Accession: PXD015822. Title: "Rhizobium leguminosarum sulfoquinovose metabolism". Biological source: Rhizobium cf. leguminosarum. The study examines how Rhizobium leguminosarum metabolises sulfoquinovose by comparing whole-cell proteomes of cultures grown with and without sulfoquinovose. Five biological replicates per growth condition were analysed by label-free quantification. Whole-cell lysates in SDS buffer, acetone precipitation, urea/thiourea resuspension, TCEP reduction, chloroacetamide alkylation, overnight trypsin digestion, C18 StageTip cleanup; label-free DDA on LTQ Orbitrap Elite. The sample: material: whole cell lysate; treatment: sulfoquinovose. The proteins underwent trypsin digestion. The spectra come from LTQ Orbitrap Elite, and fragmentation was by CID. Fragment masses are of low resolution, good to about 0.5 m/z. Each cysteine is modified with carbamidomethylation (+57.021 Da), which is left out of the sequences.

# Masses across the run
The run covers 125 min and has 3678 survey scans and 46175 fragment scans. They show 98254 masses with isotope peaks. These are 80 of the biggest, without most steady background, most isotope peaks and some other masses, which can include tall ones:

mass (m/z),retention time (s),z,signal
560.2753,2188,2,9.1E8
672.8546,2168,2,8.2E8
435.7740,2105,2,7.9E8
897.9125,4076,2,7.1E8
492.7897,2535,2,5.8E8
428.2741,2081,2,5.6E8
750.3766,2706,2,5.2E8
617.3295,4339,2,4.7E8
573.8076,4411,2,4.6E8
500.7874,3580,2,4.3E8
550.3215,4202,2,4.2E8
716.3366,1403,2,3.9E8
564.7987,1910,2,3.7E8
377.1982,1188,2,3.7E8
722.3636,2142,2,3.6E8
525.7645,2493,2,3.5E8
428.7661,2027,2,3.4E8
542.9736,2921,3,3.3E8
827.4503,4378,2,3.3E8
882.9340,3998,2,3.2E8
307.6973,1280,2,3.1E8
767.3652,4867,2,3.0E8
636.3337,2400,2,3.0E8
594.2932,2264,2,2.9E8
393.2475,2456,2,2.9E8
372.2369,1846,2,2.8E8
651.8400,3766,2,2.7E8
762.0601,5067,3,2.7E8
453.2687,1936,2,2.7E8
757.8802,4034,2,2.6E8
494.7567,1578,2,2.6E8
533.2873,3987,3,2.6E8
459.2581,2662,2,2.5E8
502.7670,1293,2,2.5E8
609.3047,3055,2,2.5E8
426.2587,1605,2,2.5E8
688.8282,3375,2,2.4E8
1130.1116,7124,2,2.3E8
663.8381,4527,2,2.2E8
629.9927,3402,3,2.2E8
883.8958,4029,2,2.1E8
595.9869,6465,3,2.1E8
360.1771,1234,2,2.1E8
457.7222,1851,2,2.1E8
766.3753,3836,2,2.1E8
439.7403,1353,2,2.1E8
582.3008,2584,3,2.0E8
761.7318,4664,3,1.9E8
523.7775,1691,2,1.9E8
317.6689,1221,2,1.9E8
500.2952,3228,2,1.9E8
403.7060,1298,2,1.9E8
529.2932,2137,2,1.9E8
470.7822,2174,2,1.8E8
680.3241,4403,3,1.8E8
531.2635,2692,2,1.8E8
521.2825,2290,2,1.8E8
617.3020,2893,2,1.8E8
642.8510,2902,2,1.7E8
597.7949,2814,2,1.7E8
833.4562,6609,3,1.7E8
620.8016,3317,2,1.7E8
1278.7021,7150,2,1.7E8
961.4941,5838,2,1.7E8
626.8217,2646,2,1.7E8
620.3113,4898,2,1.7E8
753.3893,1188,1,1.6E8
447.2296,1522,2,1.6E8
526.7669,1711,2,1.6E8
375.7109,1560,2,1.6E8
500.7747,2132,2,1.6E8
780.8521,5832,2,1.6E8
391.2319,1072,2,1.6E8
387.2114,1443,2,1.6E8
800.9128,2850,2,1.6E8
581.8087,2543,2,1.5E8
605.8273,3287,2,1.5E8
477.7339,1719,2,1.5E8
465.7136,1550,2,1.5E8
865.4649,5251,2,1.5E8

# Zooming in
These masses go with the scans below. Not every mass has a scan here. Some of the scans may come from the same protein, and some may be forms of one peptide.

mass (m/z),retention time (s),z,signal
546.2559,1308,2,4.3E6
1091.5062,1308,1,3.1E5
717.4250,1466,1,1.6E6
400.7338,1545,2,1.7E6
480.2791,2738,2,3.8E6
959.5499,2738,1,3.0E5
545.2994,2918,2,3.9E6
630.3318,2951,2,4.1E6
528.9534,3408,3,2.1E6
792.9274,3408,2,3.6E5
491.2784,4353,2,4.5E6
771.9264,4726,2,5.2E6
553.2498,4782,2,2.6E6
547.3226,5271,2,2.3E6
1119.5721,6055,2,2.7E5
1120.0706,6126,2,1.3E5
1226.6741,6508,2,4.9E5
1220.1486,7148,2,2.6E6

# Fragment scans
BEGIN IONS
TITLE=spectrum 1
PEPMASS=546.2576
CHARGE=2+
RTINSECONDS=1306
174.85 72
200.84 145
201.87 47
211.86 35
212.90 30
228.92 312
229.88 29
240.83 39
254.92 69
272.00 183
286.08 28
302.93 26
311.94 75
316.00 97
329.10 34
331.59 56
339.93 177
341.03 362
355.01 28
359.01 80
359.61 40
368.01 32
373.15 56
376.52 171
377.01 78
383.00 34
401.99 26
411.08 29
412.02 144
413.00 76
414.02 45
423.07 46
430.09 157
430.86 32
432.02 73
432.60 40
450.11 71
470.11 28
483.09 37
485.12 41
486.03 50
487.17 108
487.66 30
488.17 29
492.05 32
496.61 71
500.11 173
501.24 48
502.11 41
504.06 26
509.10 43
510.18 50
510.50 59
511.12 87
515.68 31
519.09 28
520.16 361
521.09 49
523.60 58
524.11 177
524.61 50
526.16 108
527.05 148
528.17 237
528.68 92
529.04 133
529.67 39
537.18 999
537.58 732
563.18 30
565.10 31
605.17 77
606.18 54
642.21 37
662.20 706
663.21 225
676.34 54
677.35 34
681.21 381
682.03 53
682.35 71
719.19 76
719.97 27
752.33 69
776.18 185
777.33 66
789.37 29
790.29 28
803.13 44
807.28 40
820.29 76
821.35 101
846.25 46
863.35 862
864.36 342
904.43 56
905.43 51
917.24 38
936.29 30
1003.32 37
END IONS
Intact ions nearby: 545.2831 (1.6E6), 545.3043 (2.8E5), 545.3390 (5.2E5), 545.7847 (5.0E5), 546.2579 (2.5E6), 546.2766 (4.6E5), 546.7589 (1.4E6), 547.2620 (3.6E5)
Suggested sequence: VESNPDFQR (99%)
Peak labels: 174.85 y1, 200.84 a2, 228.92 b2, 302.93 y2, 316.00 b3, 412.02 b4-H2O, 430.09 b4, 450.11 y3, 509.10 b5-H2O, 510.18 b5-NH3, 527.05 b5, 537.18 precursor-H2O^2, 565.10 y4, 642.21 b6, 662.20 y5, 663.21 y5 isotope, 776.18 y6, 777.33 y6 isotope, 846.25 y7-NH3, 863.35 y7, 864.36 y7 isotope, 917.24 b8

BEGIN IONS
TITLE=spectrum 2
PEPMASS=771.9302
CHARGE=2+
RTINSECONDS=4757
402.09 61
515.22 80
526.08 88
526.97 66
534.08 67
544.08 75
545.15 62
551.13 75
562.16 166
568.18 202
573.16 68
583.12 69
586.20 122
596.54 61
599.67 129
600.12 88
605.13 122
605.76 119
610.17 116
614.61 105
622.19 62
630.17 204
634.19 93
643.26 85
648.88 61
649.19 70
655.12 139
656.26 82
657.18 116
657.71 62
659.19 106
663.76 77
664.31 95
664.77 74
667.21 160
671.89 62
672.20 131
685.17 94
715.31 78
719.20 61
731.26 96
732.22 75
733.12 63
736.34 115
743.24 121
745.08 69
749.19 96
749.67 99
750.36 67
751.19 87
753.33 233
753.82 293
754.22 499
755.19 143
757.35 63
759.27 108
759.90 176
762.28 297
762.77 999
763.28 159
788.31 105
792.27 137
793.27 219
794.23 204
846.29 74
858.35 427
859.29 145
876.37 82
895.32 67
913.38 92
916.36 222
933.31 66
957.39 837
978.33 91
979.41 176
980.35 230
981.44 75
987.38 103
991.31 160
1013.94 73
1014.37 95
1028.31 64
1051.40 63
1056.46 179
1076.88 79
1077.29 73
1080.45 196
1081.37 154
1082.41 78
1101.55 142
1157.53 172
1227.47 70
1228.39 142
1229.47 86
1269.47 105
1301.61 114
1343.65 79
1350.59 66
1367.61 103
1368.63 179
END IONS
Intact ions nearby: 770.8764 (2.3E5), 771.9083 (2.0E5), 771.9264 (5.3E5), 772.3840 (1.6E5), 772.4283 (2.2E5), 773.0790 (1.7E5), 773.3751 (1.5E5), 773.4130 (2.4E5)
Suggested sequence: GTVQTVVDLDQIVR (99%)
Peak labels: 515.22 y4, 568.18 b6-H2O, 586.20 b6, 630.17 y5, 643.26 y11^2, 667.21 b7-H2O, 743.24 y6, 762.77 precursor-H2O^2, 858.35 y7, 859.29 y7 isotope, 895.32 b9-H2O, 913.38 b9, 957.39 y8, 1028.31 b10, 1056.46 y9, 1157.53 y10, 1269.47 b12, 1350.59 b13-H2O, 1367.61 y12-NH3, 1368.63 b13

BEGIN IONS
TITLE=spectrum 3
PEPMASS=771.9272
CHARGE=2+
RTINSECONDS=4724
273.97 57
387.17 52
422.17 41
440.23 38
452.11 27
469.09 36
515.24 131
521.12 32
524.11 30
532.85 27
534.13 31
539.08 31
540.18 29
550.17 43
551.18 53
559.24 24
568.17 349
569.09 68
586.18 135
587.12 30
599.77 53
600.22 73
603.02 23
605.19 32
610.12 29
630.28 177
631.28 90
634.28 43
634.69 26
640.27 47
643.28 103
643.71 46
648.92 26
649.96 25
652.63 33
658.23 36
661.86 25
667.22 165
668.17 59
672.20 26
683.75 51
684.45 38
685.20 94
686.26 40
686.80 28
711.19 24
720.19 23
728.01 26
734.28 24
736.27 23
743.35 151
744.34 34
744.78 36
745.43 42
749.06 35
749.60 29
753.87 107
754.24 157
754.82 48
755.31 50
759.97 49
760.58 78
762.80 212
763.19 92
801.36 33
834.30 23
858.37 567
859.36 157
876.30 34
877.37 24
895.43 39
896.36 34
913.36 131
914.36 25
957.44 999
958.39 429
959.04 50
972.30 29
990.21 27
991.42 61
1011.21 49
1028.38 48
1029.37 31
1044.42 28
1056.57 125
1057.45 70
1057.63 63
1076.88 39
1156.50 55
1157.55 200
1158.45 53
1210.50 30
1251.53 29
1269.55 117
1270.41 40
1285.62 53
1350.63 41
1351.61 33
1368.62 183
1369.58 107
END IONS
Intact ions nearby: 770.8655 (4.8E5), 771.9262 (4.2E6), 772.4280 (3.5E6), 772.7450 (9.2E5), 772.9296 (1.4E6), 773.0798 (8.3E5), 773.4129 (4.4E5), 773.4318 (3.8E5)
Same precursor as scan 2. The peaks in common include scan 2's y4, y5, y6, y7, y8, y9, y10 and y11^2.
Suggested sequence: GTVQTVVDLDQIVR (99%)
Peak labels: 387.17 y3, 469.09 b5-H2O, 515.24 y4, 568.17 b6-H2O, 569.09 b6-H2O isotope, 586.18 b6, 587.12 b6 isotope, 630.28 y5, 631.28 y5 isotope, 643.28 y11^2, 667.22 b7-H2O, 685.20 b7, 686.26 b7 isotope, 743.35 y6, 744.34 y6 isotope, 762.80 precursor-H2O^2, 858.37 y7, 859.36 y7 isotope, 895.43 b9-H2O, 913.36 b9, 914.36 b9 isotope, 957.44 y8, 958.39 y8 isotope, 1028.38 b10, 1029.37 b10 isotope, 1056.57 y9, 1057.45 y9 isotope, 1156.50 b11, 1157.55 y10, 1158.45 y10 isotope, 1251.53 b12-H2O, 1269.55 b12, 1270.41 b12 isotope, 1285.62 y11, 1350.63 b13-H2O, 1368.62 b13, 1369.58 b13 isotope

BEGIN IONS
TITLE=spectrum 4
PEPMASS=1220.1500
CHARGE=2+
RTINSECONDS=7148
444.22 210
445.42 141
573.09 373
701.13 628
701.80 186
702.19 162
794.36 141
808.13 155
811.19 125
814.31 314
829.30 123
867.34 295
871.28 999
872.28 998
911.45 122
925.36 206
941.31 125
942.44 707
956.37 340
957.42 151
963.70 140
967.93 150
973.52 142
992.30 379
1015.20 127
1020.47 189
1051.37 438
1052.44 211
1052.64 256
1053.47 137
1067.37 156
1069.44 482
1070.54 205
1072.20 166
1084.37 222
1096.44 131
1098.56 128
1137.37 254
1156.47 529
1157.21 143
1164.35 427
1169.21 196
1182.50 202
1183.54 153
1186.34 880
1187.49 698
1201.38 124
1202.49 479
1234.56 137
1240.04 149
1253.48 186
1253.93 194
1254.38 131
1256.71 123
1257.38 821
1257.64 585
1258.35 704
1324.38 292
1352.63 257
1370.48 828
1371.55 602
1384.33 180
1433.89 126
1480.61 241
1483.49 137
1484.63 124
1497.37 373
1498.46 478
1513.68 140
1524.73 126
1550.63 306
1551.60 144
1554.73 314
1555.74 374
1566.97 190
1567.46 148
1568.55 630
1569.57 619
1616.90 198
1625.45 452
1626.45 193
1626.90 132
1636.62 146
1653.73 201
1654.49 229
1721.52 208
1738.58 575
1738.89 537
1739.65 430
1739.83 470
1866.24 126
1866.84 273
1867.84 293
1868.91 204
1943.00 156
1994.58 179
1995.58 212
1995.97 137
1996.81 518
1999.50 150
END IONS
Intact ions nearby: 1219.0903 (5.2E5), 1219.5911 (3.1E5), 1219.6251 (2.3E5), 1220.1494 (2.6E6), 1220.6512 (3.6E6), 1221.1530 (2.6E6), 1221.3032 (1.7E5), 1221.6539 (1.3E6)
Suggested sequence: DVLLDETVAILADEAGLQEGVLR (99%)
Peak labels: 444.22 y4, 573.09 y5, 701.13 y6, 814.31 y7, 867.34 b8-H2O, 871.28 y8, 925.36 y9-NH3, 942.44 y9 or y18^2, 956.37 b9, 957.42 b9 isotope, 1051.37 b10-H2O, 1052.44 b10-H2O isotope, 1069.44 b10, 1070.54 b10 isotope, 1164.35 b11-H2O, 1182.50 b11, 1183.54 b11 isotope, 1186.34 y11, 1187.49 y11 isotope, 1253.48 b12, 1257.38 y12, 1370.48 y13, 1371.55 y13 isotope, 1483.49 y14, 1484.63 y14 isotope, 1497.37 b14, 1550.63 b15-H2O, 1551.60 b15-H2O isotope, 1554.73 y15, 1555.74 y15 isotope, 1568.55 b15, 1569.57 b15 isotope, 1625.45 b16, 1626.45 b16 isotope, 1636.62 y16-NH3, 1653.73 y16, 1738.58 b17, 1866.84 b18 or y18-NH3, 1995.97 b19

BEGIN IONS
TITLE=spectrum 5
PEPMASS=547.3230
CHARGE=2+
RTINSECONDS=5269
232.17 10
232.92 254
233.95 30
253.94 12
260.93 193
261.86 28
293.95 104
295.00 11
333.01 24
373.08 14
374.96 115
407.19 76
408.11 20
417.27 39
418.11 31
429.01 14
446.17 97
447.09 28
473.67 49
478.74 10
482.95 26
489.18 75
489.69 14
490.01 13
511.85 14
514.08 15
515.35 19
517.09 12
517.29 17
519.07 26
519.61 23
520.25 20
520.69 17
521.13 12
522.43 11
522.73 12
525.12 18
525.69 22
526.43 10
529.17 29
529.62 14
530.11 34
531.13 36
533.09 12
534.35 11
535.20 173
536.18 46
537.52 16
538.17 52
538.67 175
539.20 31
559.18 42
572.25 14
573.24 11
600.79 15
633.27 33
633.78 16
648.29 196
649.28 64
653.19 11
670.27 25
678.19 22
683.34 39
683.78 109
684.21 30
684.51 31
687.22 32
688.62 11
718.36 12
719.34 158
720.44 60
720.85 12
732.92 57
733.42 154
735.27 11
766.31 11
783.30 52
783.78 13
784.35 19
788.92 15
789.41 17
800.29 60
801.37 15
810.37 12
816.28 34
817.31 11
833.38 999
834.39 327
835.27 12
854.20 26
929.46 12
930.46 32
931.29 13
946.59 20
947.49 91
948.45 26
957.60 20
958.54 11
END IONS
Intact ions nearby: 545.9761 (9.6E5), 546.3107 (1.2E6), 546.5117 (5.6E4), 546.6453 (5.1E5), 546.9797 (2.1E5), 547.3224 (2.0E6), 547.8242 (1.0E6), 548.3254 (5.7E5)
Suggested sequence: FLNALQIFK (99%)
Peak labels: 232.92 a2, 260.93 b2, 293.95 y2, 374.96 b3, 407.19 y3, 408.11 y3 isotope, 446.17 b4, 447.09 b4 isotope, 473.67 y8^2, 535.20 y4, 536.18 y4 isotope, 538.17 precursor-H2O^2, 559.18 b5, 648.29 y5, 649.28 y5 isotope, 670.27 b6-NH3, 687.22 b6, 719.34 y6, 720.44 y6 isotope, 783.30 b7-NH3, 800.29 b7, 801.37 b7 isotope, 833.38 y7, 834.39 y7 isotope, 930.46 b8-NH3, 931.29 b8-NH3 isotope, 946.59 y8, 947.49 b8, 948.45 b8 isotope

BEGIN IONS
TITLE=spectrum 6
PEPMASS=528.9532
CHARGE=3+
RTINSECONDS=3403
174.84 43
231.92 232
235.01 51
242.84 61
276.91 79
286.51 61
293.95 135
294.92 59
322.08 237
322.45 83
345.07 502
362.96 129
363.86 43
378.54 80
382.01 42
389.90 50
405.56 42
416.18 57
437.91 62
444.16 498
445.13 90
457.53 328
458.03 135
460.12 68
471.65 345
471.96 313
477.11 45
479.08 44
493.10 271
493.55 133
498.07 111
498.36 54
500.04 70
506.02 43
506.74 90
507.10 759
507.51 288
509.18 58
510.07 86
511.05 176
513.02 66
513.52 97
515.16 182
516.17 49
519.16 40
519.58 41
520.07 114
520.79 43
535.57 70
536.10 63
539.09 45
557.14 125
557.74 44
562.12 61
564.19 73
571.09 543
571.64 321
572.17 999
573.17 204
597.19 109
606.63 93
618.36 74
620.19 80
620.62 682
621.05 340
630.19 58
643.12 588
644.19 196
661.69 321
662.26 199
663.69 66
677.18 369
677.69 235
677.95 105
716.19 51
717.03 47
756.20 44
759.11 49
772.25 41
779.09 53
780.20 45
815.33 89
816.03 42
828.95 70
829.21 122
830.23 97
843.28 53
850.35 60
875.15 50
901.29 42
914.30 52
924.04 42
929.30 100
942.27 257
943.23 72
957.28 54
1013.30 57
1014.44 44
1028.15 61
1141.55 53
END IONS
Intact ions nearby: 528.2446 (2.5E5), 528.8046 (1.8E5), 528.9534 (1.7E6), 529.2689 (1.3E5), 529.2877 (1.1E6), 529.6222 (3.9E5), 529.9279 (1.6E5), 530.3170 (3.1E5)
Suggested sequence: YVGGHSDLIAGAVLGR (99%)
Peak labels: 231.92 y2, 235.01 a2, 322.08 y7^2, 345.07 y3, 378.54 y8^2, 444.16 y4, 445.13 y4 isotope, 471.65 b9^2, 493.10 y10^2, 498.07 b10-H2O^2 or y5-NH3, 507.10 b10^2, 515.16 y5, 516.17 y5 isotope, 535.57 b11^2, 571.09 b12^2, 572.17 y6, 573.17 y6 isotope, 620.62 b13^2, 643.12 y7, 644.19 y7 isotope, 661.69 y14^2, 677.18 b14^2, 716.19 b7, 829.21 b8, 942.27 b9, 943.23 b9 isotope, 1013.30 b10, 1014.44 b10 isotope, 1141.55 b12

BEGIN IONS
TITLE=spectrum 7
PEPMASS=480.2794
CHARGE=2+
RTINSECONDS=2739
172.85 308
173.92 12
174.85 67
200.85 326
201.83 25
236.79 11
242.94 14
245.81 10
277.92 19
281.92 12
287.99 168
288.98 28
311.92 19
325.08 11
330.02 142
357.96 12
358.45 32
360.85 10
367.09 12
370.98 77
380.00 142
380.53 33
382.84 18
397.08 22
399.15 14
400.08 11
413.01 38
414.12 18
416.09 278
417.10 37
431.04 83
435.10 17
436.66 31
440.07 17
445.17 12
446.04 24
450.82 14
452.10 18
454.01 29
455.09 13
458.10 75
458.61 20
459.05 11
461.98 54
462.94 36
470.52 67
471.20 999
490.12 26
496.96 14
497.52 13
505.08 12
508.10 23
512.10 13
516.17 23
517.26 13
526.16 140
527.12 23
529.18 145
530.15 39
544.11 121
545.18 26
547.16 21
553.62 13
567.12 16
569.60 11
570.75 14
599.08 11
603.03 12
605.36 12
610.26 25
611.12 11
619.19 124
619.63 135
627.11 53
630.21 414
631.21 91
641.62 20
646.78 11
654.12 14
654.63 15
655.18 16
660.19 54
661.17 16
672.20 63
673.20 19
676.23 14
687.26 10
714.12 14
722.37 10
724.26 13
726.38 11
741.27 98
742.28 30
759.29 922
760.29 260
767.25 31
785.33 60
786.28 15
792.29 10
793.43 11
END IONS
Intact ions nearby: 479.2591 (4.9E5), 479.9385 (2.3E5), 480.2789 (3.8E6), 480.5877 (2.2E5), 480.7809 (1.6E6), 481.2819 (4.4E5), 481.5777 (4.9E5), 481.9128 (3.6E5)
Suggested sequence: SLETLQLR (99%)
Peak labels: 172.85 a2, 174.85 y1, 200.85 b2, 287.99 y2, 330.02 b3, 380.00 y6^2, 413.01 b4-H2O, 416.09 y3, 417.10 y3 isotope, 431.04 b4, 436.66 y7^2, 471.20 precursor-H2O^2, 516.17 a5, 526.16 b5-H2O, 527.12 b5-H2O isotope, 529.18 y4, 530.15 y4 isotope, 544.11 b5, 545.18 b5 isotope, 630.21 y5, 631.21 y5 isotope, 672.20 b6, 673.20 b6 isotope, 741.27 y6-H2O, 759.29 y6, 760.29 y6 isotope, 767.25 b7-H2O, 785.33 b7, 786.28 b7 isotope

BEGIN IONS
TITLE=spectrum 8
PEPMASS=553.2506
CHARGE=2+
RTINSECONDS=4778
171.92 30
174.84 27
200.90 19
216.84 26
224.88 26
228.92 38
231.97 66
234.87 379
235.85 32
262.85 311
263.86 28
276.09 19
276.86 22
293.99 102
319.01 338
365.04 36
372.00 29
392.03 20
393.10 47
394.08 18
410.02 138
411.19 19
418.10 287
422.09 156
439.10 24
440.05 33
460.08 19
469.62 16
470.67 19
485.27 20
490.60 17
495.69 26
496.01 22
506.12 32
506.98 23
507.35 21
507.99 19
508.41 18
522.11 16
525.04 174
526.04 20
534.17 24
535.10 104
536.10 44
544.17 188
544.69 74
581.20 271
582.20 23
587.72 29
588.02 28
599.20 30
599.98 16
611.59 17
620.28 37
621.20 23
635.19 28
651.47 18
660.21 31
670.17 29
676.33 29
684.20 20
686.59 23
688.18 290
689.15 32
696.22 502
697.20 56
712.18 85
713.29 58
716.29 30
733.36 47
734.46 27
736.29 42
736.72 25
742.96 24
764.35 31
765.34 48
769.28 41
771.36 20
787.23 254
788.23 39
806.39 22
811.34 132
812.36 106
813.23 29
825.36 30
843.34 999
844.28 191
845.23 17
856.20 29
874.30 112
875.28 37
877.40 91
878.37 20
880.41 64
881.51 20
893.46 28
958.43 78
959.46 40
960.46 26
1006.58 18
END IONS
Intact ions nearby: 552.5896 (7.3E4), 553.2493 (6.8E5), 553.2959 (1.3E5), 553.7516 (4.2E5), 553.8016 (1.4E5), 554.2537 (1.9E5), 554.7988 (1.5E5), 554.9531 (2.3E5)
Suggested sequence: DFFDYVSGR (99%)
Peak labels: 231.97 y2, 234.87 a2, 262.85 b2, 319.01 y3, 392.03 b3-H2O, 410.02 b3, 411.19 b3 isotope, 418.10 y4, 422.09 y7^2, 525.04 b4, 526.04 b4 isotope, 544.17 precursor-H2O^2, 581.20 y5, 582.20 y5 isotope, 670.17 b5-H2O, 688.18 b5, 689.15 b5 isotope, 696.22 y6, 697.20 y6 isotope, 769.28 b6-H2O, 787.23 b6, 788.23 b6 isotope, 825.36 y7-H2O, 843.34 y7, 844.28 y7 isotope, 856.20 b7-H2O, 874.30 b7, 875.28 b7 isotope

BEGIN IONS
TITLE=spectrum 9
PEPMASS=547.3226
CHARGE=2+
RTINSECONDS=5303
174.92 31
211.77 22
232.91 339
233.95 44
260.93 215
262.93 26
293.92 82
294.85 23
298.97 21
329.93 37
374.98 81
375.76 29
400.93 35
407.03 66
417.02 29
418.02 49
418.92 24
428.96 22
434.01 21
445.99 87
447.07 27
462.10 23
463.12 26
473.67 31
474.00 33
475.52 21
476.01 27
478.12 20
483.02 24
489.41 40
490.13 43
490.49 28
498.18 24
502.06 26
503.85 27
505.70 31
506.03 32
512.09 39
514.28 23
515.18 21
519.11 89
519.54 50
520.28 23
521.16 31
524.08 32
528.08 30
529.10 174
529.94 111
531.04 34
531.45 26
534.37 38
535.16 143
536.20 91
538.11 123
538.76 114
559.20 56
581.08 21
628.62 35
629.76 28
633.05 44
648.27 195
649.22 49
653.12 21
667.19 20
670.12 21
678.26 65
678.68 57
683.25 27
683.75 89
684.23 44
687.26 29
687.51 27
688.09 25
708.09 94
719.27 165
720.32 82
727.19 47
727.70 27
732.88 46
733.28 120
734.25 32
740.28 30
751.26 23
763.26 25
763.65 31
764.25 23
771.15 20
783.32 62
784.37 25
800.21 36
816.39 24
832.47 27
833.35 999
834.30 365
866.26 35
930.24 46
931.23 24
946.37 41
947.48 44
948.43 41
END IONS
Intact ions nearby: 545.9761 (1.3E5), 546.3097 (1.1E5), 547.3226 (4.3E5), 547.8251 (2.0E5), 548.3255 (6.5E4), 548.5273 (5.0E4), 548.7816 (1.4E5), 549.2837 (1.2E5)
The same precursor as scan 5. Recurring here: that scan's b7, y2, y3, y4, y5, y6, y7 and y8.
Suggested sequence: FLNALQIFK (99%)
Peak labels: 232.91 a2, 260.93 b2, 293.92 y2, 374.98 b3, 407.03 y3, 445.99 b4, 447.07 b4 isotope, 535.16 y4, 538.11 precursor-H2O^2, 559.20 b5, 648.27 y5, 649.22 y5 isotope, 687.26 b6, 719.27 y6, 720.32 y6 isotope, 800.21 b7, 833.35 y7, 834.30 y7 isotope, 946.37 y8

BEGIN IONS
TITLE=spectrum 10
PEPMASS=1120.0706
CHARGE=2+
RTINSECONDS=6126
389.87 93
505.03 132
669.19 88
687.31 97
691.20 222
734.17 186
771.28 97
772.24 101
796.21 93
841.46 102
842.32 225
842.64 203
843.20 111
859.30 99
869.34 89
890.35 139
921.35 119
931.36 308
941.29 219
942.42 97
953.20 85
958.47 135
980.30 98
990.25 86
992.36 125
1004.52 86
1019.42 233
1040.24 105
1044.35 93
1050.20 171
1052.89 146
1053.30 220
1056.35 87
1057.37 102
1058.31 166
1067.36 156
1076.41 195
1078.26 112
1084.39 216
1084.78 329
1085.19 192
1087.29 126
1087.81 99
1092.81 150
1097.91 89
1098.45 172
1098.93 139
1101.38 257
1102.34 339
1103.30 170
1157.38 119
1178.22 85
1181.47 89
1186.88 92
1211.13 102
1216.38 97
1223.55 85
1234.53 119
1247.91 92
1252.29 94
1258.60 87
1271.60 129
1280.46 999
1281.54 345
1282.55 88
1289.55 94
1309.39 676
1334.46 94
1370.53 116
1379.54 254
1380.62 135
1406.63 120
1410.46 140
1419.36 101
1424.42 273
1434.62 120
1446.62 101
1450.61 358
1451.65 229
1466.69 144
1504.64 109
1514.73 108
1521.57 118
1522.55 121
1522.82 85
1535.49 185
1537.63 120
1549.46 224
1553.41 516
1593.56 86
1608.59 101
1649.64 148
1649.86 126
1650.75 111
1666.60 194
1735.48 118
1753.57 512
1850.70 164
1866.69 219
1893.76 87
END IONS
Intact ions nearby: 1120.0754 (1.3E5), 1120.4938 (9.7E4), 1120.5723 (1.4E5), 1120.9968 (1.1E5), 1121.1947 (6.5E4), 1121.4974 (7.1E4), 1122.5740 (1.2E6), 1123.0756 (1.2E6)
Suggested sequence: TFLNLGAAAVGFADGVSEGSVQK picked at isotope +1 (75%); alternatively TFLN[Deamidated]LGAAAVGFADGVSEGSVQK (10%)
Peak labels for the leading candidate: 734.17 y7, 771.28 b8-NH3, 841.46 b9-H2O, 842.32 b9-NH3, 859.30 b9, 890.35 y9, 941.29 b10-NH3, 942.42 b10-NH3 isotope, 958.47 b10, 1076.41 y11, 1223.55 y12, 1280.46 y13, 1281.54 y13 isotope, 1379.54 y14, 1380.62 y14 isotope, 1450.61 y15, 1451.65 y15 isotope, 1504.64 b16, 1521.57 y16, 1522.55 y16 isotope, 1649.64 y18

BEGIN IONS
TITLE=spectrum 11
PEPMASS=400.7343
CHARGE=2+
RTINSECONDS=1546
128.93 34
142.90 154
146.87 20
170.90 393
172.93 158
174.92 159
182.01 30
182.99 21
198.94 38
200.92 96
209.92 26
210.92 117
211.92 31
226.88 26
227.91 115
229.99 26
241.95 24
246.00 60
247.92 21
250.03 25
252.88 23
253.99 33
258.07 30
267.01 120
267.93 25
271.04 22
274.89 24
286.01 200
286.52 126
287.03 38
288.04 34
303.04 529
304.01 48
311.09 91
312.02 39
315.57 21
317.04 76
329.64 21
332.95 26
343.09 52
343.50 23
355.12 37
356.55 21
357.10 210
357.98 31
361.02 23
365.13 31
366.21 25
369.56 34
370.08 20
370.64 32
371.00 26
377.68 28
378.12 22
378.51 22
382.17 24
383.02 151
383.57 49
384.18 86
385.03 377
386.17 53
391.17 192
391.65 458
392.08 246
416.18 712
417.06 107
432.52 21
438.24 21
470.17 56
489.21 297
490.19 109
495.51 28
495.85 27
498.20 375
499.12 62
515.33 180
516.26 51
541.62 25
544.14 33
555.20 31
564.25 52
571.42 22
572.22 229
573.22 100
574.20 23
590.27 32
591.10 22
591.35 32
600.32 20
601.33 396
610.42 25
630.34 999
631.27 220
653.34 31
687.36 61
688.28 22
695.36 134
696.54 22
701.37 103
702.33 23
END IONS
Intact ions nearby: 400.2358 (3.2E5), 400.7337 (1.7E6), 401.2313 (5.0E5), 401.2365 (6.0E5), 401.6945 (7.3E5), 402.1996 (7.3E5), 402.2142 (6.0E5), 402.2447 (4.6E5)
Suggested sequence: VADVIGAR (99%)
Peak labels: 142.90 a2, 170.90 b2, 174.92 y1, 246.00 y2, 286.01 b3, 303.04 y3, 385.03 b4, 386.17 b4 isotope, 391.65 precursor-H2O^2, 416.18 y4, 417.06 y4 isotope, 498.20 b5, 499.12 b5 isotope, 515.33 y5, 516.26 y5 isotope, 555.20 b6, 630.34 y6, 631.27 y6 isotope, 701.37 y7, 702.33 y7 isotope

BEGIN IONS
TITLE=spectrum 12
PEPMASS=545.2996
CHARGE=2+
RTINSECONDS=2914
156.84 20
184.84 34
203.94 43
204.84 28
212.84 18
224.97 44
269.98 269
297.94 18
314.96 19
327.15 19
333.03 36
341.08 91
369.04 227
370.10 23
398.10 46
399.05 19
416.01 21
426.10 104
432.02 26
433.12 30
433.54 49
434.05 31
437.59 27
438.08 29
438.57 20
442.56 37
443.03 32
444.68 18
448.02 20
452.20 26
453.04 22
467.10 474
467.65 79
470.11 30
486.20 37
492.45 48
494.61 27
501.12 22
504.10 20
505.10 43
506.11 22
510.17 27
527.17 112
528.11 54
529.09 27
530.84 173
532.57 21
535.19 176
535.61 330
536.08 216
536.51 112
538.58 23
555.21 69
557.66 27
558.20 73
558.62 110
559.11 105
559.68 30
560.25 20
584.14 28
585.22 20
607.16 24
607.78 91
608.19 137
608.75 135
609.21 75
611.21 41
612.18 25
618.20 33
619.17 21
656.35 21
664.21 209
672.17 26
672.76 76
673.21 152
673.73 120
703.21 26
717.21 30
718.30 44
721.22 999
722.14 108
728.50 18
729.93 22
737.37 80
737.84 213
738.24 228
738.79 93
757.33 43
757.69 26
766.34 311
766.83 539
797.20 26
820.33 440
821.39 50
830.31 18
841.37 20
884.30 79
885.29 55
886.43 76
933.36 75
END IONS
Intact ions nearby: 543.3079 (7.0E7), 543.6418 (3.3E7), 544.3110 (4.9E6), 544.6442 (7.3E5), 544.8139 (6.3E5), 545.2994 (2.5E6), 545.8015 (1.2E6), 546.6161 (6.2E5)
Suggested sequence: GVIVGEPSFGK (99%)
Peak labels: 203.94 y2, 269.98 b3, 341.08 a4, 369.04 b4, 370.10 b4 isotope, 426.10 b5, 438.08 y4, 467.10 y9^2, 527.17 a6, 535.19 y5, 536.08 precursor-H2O^2, 555.21 b6, 664.21 y6, 703.21 y7-H2O, 721.22 y7, 722.14 y7 isotope, 820.33 y8, 821.39 y8 isotope, 886.43 b9, 933.36 y9

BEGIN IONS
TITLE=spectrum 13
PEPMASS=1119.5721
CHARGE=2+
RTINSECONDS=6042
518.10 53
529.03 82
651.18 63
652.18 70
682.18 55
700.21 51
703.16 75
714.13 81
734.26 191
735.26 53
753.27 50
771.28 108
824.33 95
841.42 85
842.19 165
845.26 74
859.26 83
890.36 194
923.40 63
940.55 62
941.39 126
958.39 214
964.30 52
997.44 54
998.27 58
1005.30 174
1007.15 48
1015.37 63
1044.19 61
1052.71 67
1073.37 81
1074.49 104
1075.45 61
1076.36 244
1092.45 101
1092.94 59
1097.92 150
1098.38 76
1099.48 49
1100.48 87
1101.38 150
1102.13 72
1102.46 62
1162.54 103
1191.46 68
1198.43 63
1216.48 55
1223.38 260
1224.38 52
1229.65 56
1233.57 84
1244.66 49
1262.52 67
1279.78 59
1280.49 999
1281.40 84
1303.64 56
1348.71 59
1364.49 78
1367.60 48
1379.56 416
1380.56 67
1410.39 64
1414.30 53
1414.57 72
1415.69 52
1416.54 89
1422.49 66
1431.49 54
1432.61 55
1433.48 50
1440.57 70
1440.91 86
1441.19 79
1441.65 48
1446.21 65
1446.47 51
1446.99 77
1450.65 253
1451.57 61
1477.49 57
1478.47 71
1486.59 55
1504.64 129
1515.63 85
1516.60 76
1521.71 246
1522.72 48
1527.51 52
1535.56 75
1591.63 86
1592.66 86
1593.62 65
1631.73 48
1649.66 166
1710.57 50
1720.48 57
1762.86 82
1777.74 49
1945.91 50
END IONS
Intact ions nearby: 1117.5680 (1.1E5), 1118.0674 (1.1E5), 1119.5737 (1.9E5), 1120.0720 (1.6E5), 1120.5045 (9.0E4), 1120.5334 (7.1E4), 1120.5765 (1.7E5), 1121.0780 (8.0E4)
Suggested sequence: TFLNLGAAAVGFADGVSEGSVQK (99%)
Peak labels: 518.10 y5, 700.21 b7-NH3, 734.26 y7, 735.26 y7 isotope, 771.28 b8-NH3, 841.42 b9-H2O, 842.19 b9-NH3, 859.26 b9, 890.36 y9, 941.39 b10-NH3, 958.39 b10, 997.44 b11-H2O, 1005.30 y10, 1015.37 b11, 1076.36 y11, 1162.54 b12, 1216.48 b13-NH3, 1223.38 y12, 1224.38 y12 isotope, 1233.57 b13, 1262.52 y13-H2O, 1280.49 y13, 1281.40 y13 isotope, 1348.71 b14, 1379.56 y14, 1380.56 y14 isotope, 1432.61 y15-H2O, 1450.65 y15, 1451.57 y15 isotope, 1486.59 b16-H2O, 1504.64 b16, 1521.71 y16, 1522.72 y16 isotope, 1591.63 b17, 1592.66 y17, 1593.62 y17 isotope, 1631.73 y18-H2O, 1649.66 y18, 1762.86 y19, 1777.74 b19, 1945.91 b21-H2O

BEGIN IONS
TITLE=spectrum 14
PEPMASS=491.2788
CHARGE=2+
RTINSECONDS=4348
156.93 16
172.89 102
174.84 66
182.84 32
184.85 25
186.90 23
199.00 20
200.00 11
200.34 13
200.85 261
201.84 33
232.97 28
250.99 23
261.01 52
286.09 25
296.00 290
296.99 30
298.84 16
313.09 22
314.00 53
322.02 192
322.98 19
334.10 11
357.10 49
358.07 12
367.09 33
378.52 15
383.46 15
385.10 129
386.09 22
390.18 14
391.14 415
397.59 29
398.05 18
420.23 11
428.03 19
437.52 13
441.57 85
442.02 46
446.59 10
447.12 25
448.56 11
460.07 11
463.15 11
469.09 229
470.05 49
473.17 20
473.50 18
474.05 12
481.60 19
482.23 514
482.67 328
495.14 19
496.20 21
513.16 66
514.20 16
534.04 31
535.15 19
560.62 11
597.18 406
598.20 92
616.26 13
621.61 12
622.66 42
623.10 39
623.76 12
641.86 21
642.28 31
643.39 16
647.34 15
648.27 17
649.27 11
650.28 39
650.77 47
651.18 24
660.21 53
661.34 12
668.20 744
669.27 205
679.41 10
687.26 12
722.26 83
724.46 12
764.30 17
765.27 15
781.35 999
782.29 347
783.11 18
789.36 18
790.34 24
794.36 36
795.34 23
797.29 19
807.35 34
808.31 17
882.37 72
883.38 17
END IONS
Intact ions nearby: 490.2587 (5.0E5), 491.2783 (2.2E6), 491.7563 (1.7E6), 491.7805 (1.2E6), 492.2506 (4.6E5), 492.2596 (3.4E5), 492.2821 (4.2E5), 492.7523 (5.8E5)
Suggested sequence: VTIAQFFR (99%)
Peak labels: 172.89 a2, 174.84 y1, 200.85 b2, 286.09 a3, 296.00 b3-H2O, 314.00 b3, 322.02 y2, 357.10 a4, 367.09 b4-H2O, 385.10 b4, 386.09 b4 isotope, 391.14 y6^2, 441.57 y7^2, 469.09 y3, 470.05 y3 isotope, 482.23 precursor-H2O^2, 496.20 b5-NH3, 513.16 b5, 514.20 b5 isotope, 597.18 y4, 598.20 y4 isotope, 642.28 b6-H2O, 643.39 b6-H2O isotope, 660.21 b6, 661.34 b6 isotope, 668.20 y5, 669.27 y5 isotope, 781.35 y6, 782.29 y6 isotope, 790.34 b7-NH3, 807.35 b7, 808.31 b7 isotope, 882.37 y7, 883.38 y7 isotope

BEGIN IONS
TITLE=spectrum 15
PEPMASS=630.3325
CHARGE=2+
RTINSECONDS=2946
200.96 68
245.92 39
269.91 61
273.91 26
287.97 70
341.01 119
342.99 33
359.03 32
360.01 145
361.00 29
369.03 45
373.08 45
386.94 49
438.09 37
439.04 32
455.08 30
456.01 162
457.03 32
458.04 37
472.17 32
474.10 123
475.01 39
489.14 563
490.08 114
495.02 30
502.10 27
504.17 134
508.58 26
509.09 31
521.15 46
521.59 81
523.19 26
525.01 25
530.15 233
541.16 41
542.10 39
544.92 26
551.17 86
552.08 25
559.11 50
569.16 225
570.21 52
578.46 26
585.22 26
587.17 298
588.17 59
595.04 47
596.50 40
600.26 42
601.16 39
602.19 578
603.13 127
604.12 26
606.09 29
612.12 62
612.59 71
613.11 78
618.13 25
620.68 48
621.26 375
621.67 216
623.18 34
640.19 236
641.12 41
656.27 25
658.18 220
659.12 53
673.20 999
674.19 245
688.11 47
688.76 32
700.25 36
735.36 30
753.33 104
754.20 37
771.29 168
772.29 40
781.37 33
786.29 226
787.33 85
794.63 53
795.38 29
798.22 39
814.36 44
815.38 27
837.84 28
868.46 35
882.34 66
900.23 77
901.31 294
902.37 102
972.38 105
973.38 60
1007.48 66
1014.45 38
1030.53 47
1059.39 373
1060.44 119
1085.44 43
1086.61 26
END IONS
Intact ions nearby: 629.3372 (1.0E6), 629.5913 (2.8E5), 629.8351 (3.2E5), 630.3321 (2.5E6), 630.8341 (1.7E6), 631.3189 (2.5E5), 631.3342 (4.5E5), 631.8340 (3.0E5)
Suggested sequence: SLSADIAIENAR (65%); alternatively SLSADIALENAR (30%)
Peak labels for the leading candidate: 200.96 b2, 269.91 b3-H2O, 287.97 b3, 341.01 b4-H2O, 342.99 y3-NH3, 359.03 b4, 360.01 y3, 361.00 y3 isotope, 456.01 b5-H2O, 457.03 b5-H2O isotope, 474.10 b5, 475.01 b5 isotope, 489.14 y4, 490.08 y4 isotope, 530.15 y10^2, 569.16 b6-H2O, 570.21 b6-H2O isotope, 585.22 y5-NH3, 587.17 b6, 588.17 b6 isotope, 602.19 y5, 603.13 y5 isotope, 621.26 precursor-H2O^2, 640.19 b7-H2O, 641.12 b7-H2O isotope, 658.18 b7, 659.12 b7 isotope, 673.20 y6, 674.19 y6 isotope, 753.33 b8-H2O, 754.20 b8-H2O isotope, 771.29 b8, 772.29 b8 isotope, 786.29 y7, 787.33 y7 isotope, 882.34 b9-H2O, 901.31 y8, 902.37 y8 isotope, 972.38 y9, 973.38 y9 isotope, 1014.45 b10, 1059.39 y10, 1060.44 y10 isotope, 1085.44 b11, 1086.61 b11 isotope

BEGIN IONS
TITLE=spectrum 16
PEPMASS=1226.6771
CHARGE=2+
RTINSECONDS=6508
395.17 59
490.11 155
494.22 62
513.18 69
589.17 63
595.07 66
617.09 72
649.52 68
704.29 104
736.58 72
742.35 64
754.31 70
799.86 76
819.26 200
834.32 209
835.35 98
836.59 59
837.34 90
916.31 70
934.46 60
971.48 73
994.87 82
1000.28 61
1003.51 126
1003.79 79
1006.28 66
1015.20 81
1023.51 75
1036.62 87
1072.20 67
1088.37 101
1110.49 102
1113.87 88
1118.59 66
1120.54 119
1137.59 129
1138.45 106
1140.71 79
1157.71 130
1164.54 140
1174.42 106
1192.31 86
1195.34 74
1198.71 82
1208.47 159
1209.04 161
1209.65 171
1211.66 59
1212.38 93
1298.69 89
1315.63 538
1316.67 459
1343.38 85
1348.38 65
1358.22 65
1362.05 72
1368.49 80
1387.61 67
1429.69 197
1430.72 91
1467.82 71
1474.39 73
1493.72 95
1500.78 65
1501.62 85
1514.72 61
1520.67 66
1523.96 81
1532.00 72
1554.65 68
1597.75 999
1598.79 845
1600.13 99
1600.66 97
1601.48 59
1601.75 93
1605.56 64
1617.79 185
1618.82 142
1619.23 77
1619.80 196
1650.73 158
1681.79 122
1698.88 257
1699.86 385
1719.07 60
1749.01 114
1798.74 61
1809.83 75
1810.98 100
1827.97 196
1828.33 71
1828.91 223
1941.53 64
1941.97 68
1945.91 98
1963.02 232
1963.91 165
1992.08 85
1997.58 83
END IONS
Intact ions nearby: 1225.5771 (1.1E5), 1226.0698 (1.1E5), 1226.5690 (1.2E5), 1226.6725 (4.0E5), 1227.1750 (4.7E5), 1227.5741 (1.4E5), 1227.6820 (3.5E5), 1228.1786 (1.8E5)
Suggested sequence: VSVILIETPANPTNSLVDVAMIR (98%)
Peak labels: 490.11 y4, 494.22 b5-H2O, 589.17 y5, 704.29 y6, 754.31 b7, 934.46 b9-H2O, 1003.51 y9, 1023.51 b10, 1120.54 b11-NH3, 1137.59 b11, 1138.45 b11 isotope, 1298.69 y12-NH3, 1315.63 y12, 1316.67 y12 isotope, 1429.69 y13, 1430.72 y13 isotope, 1500.78 y14, 1597.75 y15, 1598.79 y15 isotope, 1681.79 y16-NH3, 1698.88 y16, 1749.01 b17, 1809.83 y17-H2O, 1827.97 y17, 1945.91 b19-NH3, 1963.02 b19, 1963.91 b19 isotope

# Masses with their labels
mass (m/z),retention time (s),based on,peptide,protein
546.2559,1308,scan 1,VESNPDFQR,Carboxy terminal-processing peptidase (A0A7Y2R597)
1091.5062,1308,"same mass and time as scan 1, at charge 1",VESNPDFQR,Carboxy terminal-processing peptidase (A0A7Y2R597)
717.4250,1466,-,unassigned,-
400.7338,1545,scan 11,VADVIGAR,a variant or close relative of Cystathionine gamma-synthase family protein (A0A7K3VJG6)
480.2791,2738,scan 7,SLETLQLR,Cystathionine gamma-synthase family protein (A0A7K3VJG6)
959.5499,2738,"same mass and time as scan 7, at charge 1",SLETLQLR,Cystathionine gamma-synthase family protein (A0A7K3VJG6)
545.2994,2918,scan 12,GVIVGEPSFGK,Carboxy terminal-processing peptidase (A0A7Y2R597)
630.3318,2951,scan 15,SLSADIAIENAR (I or L uncertain),Carboxy terminal-processing peptidase (A0A7Y2R597)
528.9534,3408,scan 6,YVGGHSDLIAGAVLGR,Cystathionine gamma-synthase family protein (A0A7K3VJG6)
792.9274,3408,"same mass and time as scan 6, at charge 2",YVGGHSDLIAGAVLGR,Cystathionine gamma-synthase family protein (A0A7K3VJG6)
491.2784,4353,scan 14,VTIAQFFR,Carboxy terminal-processing peptidase (A0A7Y2R597)
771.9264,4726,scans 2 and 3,GTVQTVVDLDQIVR,Carboxy terminal-processing peptidase (A0A7Y2R597)
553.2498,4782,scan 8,DFFDYVSGR,Cystathionine gamma-synthase family protein (A0A7K3VJG6)
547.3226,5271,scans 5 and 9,FLNALQIFK,Cystathionine gamma-synthase family protein (A0A7K3VJG6)
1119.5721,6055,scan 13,TFLNLGAAAVGFADGVSEGSVQK,Cystathionine gamma-synthase family protein (A0A7K3VJG6)
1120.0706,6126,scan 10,TFLNLGAAAVGFADGVSEGSVQK picked at isotope +1 (uncertain),Cystathionine gamma-synthase family protein (A0A7K3VJG6)
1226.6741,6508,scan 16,VSVILIETPANPTNSLVDVAMIR,Cystathionine gamma-synthase family protein (A0A7K3VJG6)
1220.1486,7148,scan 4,DVLLDETVAILADEAGLQEGVLR,Carboxy terminal-processing peptidase (A0A7Y2R597)

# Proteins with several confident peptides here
- Scans 1, 2, 3, 4, 12, 14 and 15: 6 peptides of Carboxy terminal-processing peptidase (HLI17_14540, A0A7Y2R597, Rhizobium laguerreae). These scans cover residues 480-504, 515-522, 588-596, 654-665 and 670-692 of its 704 residues.
- Scans 5, 6, 7, 8, 9, 10, 11, 13 and 16: 7 peptides of Cystathionine gamma-synthase family protein (GR257_18660, A0A7K3VJG6, Rhizobium leguminosarum) or of its close relatives.